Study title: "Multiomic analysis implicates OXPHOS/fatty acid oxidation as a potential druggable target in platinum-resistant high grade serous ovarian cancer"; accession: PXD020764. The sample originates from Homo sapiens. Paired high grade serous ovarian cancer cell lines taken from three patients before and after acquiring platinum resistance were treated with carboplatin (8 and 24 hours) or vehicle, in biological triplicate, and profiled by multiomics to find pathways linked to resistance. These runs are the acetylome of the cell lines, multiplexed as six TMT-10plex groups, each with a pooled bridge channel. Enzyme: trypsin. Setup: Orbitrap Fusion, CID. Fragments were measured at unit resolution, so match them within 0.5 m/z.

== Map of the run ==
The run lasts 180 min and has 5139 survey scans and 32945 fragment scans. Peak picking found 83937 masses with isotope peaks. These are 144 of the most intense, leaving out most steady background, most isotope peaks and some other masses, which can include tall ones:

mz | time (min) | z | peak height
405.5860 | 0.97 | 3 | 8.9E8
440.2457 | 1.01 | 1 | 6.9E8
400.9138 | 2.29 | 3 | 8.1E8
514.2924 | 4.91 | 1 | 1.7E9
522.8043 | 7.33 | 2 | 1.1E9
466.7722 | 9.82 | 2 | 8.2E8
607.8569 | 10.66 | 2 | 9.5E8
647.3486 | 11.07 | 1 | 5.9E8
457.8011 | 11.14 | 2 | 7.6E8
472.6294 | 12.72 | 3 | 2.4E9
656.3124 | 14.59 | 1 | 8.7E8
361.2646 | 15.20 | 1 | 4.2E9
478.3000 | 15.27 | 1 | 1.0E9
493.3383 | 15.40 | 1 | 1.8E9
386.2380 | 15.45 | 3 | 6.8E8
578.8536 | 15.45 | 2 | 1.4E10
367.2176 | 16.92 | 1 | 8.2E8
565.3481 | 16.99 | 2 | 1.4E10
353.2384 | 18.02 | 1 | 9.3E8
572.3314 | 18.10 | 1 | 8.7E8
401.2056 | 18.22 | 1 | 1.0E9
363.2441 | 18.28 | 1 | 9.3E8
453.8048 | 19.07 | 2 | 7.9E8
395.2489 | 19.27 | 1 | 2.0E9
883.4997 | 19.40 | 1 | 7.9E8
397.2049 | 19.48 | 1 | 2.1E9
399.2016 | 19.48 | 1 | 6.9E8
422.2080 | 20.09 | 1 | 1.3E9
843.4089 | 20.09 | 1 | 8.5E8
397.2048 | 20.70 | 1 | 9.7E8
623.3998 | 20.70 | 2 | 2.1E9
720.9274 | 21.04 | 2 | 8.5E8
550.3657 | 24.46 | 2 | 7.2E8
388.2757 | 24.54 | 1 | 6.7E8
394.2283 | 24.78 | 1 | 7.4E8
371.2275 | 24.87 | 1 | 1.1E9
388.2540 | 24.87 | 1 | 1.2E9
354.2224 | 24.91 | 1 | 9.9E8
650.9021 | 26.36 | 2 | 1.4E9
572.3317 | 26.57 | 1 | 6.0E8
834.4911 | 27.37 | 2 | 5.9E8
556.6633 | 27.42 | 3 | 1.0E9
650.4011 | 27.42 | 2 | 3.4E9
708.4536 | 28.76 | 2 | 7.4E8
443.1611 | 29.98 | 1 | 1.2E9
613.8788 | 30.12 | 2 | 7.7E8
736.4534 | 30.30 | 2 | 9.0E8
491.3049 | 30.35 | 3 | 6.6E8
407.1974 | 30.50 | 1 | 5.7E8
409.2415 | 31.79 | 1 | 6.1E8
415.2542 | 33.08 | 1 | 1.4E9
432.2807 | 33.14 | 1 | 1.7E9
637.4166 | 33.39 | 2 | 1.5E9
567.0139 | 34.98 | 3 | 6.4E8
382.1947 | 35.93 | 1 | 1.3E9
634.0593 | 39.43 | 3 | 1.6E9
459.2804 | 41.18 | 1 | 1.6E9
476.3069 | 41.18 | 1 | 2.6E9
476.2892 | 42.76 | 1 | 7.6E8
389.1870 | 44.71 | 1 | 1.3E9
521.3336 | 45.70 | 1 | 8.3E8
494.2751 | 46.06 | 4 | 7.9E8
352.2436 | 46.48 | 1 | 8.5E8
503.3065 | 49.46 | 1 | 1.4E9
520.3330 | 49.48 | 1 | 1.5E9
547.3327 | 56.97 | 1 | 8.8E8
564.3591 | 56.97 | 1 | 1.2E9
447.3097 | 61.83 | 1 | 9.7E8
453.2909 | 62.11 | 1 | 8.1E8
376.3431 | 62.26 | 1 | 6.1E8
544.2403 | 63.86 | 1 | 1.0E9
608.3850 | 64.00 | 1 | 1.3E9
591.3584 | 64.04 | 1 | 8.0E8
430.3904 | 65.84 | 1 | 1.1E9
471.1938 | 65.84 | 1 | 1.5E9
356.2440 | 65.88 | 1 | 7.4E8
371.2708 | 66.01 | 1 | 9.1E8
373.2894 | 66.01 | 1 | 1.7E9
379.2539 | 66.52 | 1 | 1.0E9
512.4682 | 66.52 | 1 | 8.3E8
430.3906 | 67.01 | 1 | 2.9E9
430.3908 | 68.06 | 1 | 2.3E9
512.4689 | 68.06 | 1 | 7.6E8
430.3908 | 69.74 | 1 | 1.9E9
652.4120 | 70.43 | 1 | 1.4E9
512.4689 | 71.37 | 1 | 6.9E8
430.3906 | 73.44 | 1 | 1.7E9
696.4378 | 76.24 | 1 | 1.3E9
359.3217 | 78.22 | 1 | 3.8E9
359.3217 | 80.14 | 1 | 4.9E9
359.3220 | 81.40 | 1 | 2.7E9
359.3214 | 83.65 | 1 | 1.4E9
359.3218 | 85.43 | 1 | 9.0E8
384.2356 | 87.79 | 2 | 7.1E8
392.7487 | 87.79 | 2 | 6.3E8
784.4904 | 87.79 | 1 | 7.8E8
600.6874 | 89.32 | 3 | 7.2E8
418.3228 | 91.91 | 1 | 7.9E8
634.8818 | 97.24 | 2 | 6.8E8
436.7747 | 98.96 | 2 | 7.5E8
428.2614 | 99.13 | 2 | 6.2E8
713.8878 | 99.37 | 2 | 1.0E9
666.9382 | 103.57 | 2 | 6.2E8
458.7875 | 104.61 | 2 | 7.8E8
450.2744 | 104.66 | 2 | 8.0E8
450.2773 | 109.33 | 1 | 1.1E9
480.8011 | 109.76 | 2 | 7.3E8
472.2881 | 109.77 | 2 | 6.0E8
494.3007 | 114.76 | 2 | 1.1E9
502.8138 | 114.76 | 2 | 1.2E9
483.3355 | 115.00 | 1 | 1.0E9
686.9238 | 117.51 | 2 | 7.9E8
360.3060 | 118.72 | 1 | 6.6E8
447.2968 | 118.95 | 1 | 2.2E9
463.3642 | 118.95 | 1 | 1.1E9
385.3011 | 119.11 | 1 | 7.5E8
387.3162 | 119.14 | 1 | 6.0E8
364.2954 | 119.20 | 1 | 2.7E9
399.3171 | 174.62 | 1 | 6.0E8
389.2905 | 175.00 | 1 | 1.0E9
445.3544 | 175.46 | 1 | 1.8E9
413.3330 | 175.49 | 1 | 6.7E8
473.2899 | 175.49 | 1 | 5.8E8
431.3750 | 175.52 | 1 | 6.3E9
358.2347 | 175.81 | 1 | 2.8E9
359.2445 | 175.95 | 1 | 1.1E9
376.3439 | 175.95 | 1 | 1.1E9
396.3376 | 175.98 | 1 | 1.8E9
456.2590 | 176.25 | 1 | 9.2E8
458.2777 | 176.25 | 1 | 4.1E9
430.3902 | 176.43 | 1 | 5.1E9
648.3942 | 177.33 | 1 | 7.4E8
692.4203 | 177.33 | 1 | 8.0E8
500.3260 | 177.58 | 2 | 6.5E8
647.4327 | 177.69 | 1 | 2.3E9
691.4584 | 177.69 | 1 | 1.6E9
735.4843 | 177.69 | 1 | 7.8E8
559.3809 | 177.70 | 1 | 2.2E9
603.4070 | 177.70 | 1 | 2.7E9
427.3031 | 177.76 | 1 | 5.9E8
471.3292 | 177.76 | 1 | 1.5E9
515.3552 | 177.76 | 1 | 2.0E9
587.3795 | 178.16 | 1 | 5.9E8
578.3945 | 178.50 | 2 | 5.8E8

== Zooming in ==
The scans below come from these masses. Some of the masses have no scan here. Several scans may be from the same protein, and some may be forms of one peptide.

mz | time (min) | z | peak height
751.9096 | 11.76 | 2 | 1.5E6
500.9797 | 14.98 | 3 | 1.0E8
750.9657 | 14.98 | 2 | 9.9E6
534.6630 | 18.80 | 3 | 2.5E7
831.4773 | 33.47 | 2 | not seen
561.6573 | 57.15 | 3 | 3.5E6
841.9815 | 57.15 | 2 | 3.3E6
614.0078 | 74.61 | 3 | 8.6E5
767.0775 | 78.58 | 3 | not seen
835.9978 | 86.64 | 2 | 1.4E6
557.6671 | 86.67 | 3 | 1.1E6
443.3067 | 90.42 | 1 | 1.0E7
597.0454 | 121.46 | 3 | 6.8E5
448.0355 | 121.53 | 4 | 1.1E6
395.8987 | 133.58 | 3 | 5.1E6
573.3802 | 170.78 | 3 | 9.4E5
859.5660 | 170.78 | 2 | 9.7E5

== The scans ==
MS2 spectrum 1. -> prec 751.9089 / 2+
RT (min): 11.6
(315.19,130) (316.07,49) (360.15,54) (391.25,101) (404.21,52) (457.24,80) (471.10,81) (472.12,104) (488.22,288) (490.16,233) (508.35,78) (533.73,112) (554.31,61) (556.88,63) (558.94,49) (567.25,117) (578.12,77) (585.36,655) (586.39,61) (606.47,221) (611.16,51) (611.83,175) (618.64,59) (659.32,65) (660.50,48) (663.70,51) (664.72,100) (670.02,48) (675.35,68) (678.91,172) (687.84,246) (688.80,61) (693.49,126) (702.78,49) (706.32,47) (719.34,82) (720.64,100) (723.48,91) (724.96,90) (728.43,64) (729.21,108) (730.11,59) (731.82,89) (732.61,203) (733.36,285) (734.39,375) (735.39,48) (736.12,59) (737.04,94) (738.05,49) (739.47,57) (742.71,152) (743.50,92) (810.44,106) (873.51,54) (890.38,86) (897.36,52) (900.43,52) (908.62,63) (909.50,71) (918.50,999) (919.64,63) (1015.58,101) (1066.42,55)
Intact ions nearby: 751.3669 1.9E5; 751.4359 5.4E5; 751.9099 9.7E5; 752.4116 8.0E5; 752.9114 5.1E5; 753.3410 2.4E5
Assignment: none found

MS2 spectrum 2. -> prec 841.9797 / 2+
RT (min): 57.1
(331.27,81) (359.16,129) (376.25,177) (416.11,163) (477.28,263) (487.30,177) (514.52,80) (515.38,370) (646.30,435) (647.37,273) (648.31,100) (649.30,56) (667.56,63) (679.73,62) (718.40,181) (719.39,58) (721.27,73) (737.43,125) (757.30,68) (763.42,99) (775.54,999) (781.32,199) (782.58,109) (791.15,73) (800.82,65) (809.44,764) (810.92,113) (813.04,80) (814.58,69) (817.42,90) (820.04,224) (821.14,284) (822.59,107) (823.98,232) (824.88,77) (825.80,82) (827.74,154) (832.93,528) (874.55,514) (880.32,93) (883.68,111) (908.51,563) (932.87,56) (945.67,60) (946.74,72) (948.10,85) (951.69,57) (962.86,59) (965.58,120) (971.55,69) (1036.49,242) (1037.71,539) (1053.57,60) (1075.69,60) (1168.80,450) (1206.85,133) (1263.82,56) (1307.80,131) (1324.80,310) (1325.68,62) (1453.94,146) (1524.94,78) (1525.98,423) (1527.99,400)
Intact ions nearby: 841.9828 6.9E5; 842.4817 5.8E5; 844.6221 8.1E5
Assignment: (+229.16)-EGVMYVGAK(+42.01)TK(+229.16) (99%)
From: Gamma-synuclein (SNCG, O76070)
Fragment matches: 331.27 a1, 359.16 b1, 376.25 y1, 416.11 b2, 477.28 y2, 487.30 a3, 515.38 b3, 646.30 b4, 718.40 y4, 719.39 y4 M+1, 757.30 y5-H2O, 775.54 y5, 809.44 b5, 832.93 precursor-H2O 2+, 874.55 y6, 908.51 b6, 965.58 b7, 1036.49 b8, 1037.71 y7, 1168.80 y8, 1206.85 b9, 1307.80 b10 or y10-NH3, 1324.80 y10, 1325.68 y10 M+1

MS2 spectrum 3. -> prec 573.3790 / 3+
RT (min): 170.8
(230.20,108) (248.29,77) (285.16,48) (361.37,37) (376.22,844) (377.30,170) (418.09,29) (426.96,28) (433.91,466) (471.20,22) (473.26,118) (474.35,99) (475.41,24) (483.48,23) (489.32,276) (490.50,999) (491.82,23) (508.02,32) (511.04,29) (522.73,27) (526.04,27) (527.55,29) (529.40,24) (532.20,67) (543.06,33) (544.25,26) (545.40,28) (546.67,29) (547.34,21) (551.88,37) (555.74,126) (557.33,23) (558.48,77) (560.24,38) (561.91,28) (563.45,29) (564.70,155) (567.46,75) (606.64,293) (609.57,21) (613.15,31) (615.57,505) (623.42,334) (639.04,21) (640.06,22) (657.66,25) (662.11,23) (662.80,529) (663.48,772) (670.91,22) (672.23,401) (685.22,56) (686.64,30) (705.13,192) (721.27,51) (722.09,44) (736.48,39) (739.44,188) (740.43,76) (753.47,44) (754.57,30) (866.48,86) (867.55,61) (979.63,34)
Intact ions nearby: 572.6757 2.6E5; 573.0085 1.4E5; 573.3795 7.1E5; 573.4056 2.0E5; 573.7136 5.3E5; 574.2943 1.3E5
Assignment: (+229.16)-TLPVLLLYSIK(+229.16) (99%)
From: Dual E2 ubiquitin-conjugating enzyme/E3 ubiquitin-protein ligase BIRC6 (BIRC6, Q9NR09)
Fragment matches: 376.22 y1, 426.96 y5 2+, 433.91 b6 2+, 483.48 y6 2+, 489.32 y2, 490.50 b7 2+, 606.64 b9-H2O 2+, 615.57 b9 2+, 662.80 b10-H2O 2+, 672.23 b10 2+, 739.44 y4, 740.43 y4 M+1, 753.47 b5, 866.48 b6, 867.55 b6 M+1, 979.63 b7

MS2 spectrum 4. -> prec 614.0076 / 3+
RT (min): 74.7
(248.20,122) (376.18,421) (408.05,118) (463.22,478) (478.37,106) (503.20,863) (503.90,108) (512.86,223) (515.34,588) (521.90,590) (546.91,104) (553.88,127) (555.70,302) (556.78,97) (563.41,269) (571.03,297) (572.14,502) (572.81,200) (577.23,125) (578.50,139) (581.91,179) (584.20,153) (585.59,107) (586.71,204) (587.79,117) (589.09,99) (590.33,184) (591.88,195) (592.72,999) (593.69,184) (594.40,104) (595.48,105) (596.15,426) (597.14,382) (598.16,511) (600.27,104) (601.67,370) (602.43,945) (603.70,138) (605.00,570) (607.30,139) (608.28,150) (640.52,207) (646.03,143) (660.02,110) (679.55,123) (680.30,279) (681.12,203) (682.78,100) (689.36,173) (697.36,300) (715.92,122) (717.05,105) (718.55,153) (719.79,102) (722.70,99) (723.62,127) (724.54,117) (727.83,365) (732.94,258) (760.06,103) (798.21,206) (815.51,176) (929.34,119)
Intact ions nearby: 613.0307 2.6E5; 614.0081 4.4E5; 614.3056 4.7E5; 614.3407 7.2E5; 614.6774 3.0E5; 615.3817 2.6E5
Assignment: (+229.16)-NLAMGVNLTSM(+15.99)SK(+229.16) (99%)
From: Proliferating cell nuclear antigen (PCNA, P12004)
Fragment matches: 376.18 y1, 463.22 y2, 521.90 b8 2+, 572.14 b9 2+, 608.28 precursor-H2O 3+, 680.30 y4-NH3 or b11-H2O 2+, 689.36 b11 2+, 697.36 y4, 732.94 b12 2+, 798.21 y5, 815.51 b6, 929.34 b7

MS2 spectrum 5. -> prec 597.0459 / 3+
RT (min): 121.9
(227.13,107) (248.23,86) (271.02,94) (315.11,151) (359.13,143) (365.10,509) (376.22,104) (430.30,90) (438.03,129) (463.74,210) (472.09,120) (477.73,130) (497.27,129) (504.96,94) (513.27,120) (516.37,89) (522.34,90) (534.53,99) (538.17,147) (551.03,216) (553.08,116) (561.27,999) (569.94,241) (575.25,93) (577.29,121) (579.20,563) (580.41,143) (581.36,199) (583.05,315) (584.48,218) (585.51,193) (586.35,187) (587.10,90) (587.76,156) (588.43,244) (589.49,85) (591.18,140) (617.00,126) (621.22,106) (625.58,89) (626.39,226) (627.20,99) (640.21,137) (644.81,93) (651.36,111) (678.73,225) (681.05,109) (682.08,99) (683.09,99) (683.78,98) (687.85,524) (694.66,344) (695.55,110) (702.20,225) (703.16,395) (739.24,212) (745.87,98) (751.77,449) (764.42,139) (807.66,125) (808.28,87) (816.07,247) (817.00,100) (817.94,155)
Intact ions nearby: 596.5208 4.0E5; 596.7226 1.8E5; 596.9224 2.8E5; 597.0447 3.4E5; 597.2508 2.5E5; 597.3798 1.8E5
Assignment: (+229.16)-IRPVMQALLHIIR (70%)
From: Importin-7 (IPO7, O95373), if the peptide is right
Fragment matches: 513.27 b7 2+, 538.17 y4, 569.94 b8 2+, 626.39 b9 2+, 651.36 y5, 694.66 b10 2+, 751.77 b11 2+, 764.42 y6, 808.28 b12 2+

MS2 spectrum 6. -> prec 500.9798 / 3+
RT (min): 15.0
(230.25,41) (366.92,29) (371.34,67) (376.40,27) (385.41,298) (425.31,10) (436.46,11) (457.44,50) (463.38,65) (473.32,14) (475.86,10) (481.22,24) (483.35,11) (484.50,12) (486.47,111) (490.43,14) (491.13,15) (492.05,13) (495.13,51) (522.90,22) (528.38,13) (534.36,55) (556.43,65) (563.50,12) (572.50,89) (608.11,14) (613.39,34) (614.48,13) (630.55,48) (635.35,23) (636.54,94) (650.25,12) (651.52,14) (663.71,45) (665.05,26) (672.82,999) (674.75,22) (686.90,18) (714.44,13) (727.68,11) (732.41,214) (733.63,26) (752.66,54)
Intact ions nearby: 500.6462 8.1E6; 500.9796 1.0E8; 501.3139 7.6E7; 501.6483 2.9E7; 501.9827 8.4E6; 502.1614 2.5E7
Assignment: (+229.16)-GK(+42.01)VGRPTASK(+229.16) (99%)
From: Nuclear ubiquitous casein and cyclin-dependent kinase substrate 1 (NUCKS1, Q9H1E3)
Fragment matches: 366.92 y5 2+, 385.41 b5 2+, 457.44 b2, 463.38 y2, 495.13 precursor-H2O 3+, 522.90 y8 2+, 534.36 y3, 556.43 b3, 613.39 b4, 614.48 b4 M+1, 635.35 y4, 732.41 y5

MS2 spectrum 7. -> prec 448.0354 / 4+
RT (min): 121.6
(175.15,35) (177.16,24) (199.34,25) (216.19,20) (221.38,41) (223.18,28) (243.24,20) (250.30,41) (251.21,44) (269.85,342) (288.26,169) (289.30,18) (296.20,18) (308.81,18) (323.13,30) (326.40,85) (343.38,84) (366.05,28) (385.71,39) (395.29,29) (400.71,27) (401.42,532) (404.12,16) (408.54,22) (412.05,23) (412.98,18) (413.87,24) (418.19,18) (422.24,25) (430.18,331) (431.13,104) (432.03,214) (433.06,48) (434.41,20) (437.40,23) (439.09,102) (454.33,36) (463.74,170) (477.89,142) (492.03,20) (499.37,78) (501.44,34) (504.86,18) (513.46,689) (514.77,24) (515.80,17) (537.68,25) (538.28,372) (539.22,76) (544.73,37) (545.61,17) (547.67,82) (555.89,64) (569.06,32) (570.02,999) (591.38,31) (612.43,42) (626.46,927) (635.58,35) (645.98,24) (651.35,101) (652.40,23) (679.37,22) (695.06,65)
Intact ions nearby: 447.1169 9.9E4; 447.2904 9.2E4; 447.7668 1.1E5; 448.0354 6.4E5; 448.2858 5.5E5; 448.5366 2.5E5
Assignment: (+229.16)-IRPVMQALLHIIR (99%)
From: Importin-7 (IPO7, O95373)
Fragment matches: 175.15 y1, 269.85 y4 2+, 288.26 y2, 326.40 y5 2+, 343.38 b1, 401.42 y3, 463.74 b10 3+, 477.89 b6 2+, 499.37 b2, 513.46 b7 2+, 538.28 y4, 539.22 y4 M+1, 547.67 y9 2+, 570.02 b8 2+, 626.46 b9 2+, 645.98 y11 2+, 651.35 y5, 652.40 y5 M+1

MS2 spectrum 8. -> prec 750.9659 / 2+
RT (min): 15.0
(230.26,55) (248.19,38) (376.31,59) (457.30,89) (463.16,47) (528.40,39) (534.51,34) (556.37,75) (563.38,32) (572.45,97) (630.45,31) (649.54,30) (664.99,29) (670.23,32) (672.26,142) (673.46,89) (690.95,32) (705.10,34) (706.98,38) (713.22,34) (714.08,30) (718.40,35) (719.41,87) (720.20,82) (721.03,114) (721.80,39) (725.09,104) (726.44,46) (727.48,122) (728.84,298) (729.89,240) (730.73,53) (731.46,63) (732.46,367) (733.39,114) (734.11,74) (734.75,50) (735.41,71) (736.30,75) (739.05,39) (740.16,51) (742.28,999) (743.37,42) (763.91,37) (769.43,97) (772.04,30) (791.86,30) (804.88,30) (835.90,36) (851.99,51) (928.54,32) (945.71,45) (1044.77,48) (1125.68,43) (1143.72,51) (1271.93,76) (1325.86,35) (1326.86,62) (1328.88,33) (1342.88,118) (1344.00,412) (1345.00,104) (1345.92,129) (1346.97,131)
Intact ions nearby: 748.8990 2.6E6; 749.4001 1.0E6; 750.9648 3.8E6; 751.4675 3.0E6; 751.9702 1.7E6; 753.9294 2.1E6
The same neutral mass as scan 6, in a different charge state and at about the same time. Shared peaks include scan 6's b2, b3, y2, y3 and y5.
Assignment: (+229.16)-GK(+42.01)VGRPTASK(+229.16) (98%)
From: Nuclear ubiquitous casein and cyclin-dependent kinase substrate 1 (NUCKS1, Q9H1E3)
Fragment matches: 376.31 y1, 457.30 b2, 463.16 y2, 528.40 a3, 534.51 y3, 556.37 b3, 732.46 y5, 733.39 y5 M+1, 742.28 precursor-H2O 2+, 769.43 b5, 928.54 y7-NH3, 945.71 y7, 1044.77 y8, 1125.68 b9

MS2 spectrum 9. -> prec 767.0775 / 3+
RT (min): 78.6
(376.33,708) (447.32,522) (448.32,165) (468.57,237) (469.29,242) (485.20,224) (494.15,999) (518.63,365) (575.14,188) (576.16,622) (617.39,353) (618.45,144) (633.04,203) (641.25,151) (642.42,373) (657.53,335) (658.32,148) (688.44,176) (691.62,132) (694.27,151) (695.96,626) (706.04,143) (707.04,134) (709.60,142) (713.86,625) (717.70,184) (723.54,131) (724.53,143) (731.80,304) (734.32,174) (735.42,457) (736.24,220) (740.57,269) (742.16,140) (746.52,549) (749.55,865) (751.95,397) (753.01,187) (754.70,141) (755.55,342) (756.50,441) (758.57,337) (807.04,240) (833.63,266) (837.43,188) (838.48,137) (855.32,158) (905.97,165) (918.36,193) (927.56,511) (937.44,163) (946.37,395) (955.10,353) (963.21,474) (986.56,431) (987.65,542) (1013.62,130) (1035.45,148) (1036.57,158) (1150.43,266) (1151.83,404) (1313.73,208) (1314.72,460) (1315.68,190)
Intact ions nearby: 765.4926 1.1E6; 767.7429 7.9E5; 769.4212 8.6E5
Assignment: (+229.16)-AGFSGGMVVDYPNSAK(+42.01)AK(+229.16) (99%)
From: 18S rRNA (guanine-N(7))-methyltransferase (BUD23, O43709)
Fragment matches: 376.33 y1, 447.32 y2, 448.32 y2 M+1, 518.63 b9 2+, 576.16 b10 2+, 617.39 y3, 618.45 y3 M+1, 633.04 y9 2+, 657.53 b11 2+, 688.44 y4, 706.04 b12 2+, 731.80 y11 2+, 837.43 b7, 986.56 y7, 1035.45 b9, 1150.43 b10, 1313.73 b11

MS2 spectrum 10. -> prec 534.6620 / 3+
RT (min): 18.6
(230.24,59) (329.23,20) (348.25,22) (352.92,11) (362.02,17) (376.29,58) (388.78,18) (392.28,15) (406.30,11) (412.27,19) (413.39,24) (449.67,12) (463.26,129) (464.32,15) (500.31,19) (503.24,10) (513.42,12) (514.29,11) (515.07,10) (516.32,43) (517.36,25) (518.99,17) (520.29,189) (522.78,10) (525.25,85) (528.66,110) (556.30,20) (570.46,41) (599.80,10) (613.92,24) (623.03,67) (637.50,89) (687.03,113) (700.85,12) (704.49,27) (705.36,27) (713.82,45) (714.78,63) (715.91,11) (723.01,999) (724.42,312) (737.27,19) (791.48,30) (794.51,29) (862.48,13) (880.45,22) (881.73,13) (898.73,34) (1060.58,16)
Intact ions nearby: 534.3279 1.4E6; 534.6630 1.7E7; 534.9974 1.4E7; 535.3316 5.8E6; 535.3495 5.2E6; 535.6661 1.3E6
Assignment: (+229.16)-VGRPTASK(+42.01)ASK(+229.16) (99%)
From: Nuclear ubiquitous casein and cyclin-dependent kinase substrate 1 (NUCKS1, Q9H1E3)
Fragment matches: 376.29 y1, 463.26 y2, 464.32 y2 M+1, 516.32 y3-H2O, 525.25 b3-NH3, 528.66 precursor-H2O 3+, 570.46 b9 2+, 613.92 b10 2+, 637.50 y10 2+, 704.49 y4, 791.48 y5, 794.51 b6-NH3, 880.45 b7-H2O, 898.73 b7

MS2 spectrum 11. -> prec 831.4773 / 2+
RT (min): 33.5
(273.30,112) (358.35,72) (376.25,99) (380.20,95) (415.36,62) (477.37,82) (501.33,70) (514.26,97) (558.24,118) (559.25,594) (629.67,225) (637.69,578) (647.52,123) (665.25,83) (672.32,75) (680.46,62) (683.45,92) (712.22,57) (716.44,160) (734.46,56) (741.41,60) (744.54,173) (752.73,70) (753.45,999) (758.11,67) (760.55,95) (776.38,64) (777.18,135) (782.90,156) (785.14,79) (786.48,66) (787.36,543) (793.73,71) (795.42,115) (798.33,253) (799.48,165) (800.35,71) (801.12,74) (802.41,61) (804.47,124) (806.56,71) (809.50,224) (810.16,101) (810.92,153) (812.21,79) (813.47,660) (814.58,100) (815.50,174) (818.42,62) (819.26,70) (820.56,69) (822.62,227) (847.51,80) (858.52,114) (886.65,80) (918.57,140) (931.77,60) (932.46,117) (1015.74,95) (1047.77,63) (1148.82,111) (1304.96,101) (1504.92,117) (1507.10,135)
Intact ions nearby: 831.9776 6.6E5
Assignment: (+229.16)-QGVTEAAEK(+42.01)TK(+229.16) (99%)
From: Gamma-synuclein (SNCG, O76070) (or a close relative)
Fragment matches: 376.25 y1, 415.36 b2, 477.37 y2, 514.26 b3, 647.52 y3, 716.44 a5, 744.54 b5, 776.38 y4, 798.33 b6-NH3, 799.48 b6-NH3 M+1, 815.50 b6, 822.62 precursor-H2O 2+, 847.51 y5, 858.52 a7, 886.65 b7, 918.57 y6, 1015.74 b8, 1047.77 y7, 1148.82 y8, 1304.96 y10

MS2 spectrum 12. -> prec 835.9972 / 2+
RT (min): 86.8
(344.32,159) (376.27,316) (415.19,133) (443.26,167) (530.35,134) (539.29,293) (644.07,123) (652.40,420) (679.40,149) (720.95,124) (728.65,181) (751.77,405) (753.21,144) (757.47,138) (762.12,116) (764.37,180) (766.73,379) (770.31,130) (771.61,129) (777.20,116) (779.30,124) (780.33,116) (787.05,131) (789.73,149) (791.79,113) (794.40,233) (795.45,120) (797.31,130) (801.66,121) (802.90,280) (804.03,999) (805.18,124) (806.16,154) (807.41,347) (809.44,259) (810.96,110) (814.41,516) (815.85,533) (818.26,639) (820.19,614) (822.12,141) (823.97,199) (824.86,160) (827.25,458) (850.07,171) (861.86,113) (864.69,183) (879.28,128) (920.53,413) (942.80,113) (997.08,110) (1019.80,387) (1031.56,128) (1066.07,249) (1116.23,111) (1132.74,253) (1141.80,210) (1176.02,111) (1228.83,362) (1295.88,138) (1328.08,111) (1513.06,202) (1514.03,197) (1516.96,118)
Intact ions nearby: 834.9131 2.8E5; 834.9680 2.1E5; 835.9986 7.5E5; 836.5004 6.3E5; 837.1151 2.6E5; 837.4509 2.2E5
Assignment: (+229.16)-NVSGGYLVLYK(+229.16) (99%)
From: Dual E2 ubiquitin-conjugating enzyme/E3 ubiquitin-protein ligase BIRC6 (BIRC6, Q9NR09)
Fragment matches: 344.32 b1, 376.27 y1, 415.19 a2, 443.26 b2, 530.35 b3, 539.29 y2, 652.40 y3, 751.77 y4, 807.41 b6, 827.25 precursor-H2O 2+, 864.69 y5, 920.53 b7, 1019.80 b8, 1132.74 b9, 1141.80 y8, 1228.83 y9, 1295.88 b10, 1328.08 y10

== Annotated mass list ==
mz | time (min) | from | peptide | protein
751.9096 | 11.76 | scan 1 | unknown | -
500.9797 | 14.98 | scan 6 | (+229.16)-GK(+42.01)VGRPTASK(+229.16) | NUCKS1
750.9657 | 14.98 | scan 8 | (+229.16)-GK(+42.01)VGRPTASK(+229.16) | NUCKS1
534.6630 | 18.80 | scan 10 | (+229.16)-VGRPTASK(+42.01)ASK(+229.16) | NUCKS1
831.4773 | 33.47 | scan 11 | (+229.16)-QGVTEAAEK(+42.01)TK(+229.16) | SNCG (or a close relative)
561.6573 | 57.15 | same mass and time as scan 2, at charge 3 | (+229.16)-EGVMYVGAK(+42.01)TK(+229.16) | SNCG
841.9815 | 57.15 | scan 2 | (+229.16)-EGVMYVGAK(+42.01)TK(+229.16) | SNCG
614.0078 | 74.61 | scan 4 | (+229.16)-NLAMGVNLTSM(+15.99)SK(+229.16) | PCNA
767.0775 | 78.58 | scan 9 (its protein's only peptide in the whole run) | (+229.16)-AGFSGGMVVDYPNSAK(+42.01)AK(+229.16) | BUD23 (rests on one peptide)
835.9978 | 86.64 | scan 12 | (+229.16)-NVSGGYLVLYK(+229.16) | BIRC6
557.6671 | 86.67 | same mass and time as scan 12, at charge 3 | (+229.16)-NVSGGYLVLYK(+229.16) | BIRC6
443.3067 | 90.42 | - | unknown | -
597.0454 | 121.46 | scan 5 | (+229.16)-IRPVMQALLHIIR (uncertain) | IPO7, if the peptide is right
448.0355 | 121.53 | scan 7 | (+229.16)-IRPVMQALLHIIR | IPO7
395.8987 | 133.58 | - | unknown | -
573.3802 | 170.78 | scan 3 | (+229.16)-TLPVLLLYSIK(+229.16) | BIRC6
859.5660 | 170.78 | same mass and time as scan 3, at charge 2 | (+229.16)-TLPVLLLYSIK(+229.16) | BIRC6

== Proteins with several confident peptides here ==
- Scans 2 and 11: 2 peptides of Gamma-synuclein (SNCG, O76070). These scans cover residues 24-45 of its 127 residues. 1 of the peptides could also come from a close relative.
- Scans 3 and 12: 2 peptides of Dual E2 ubiquitin-conjugating enzyme/E3 ubiquitin-protein ligase BIRC6 (BIRC6, Q9NR09). These scans cover residues 626-636 and 819-829 of its 4857 residues.
- Scans 6, 8 and 10: 2 peptides of Nuclear ubiquitous casein and cyclin-dependent kinase substrate 1 (NUCKS1, Q9H1E3). These scans cover residues 187-199 of its 243 residues.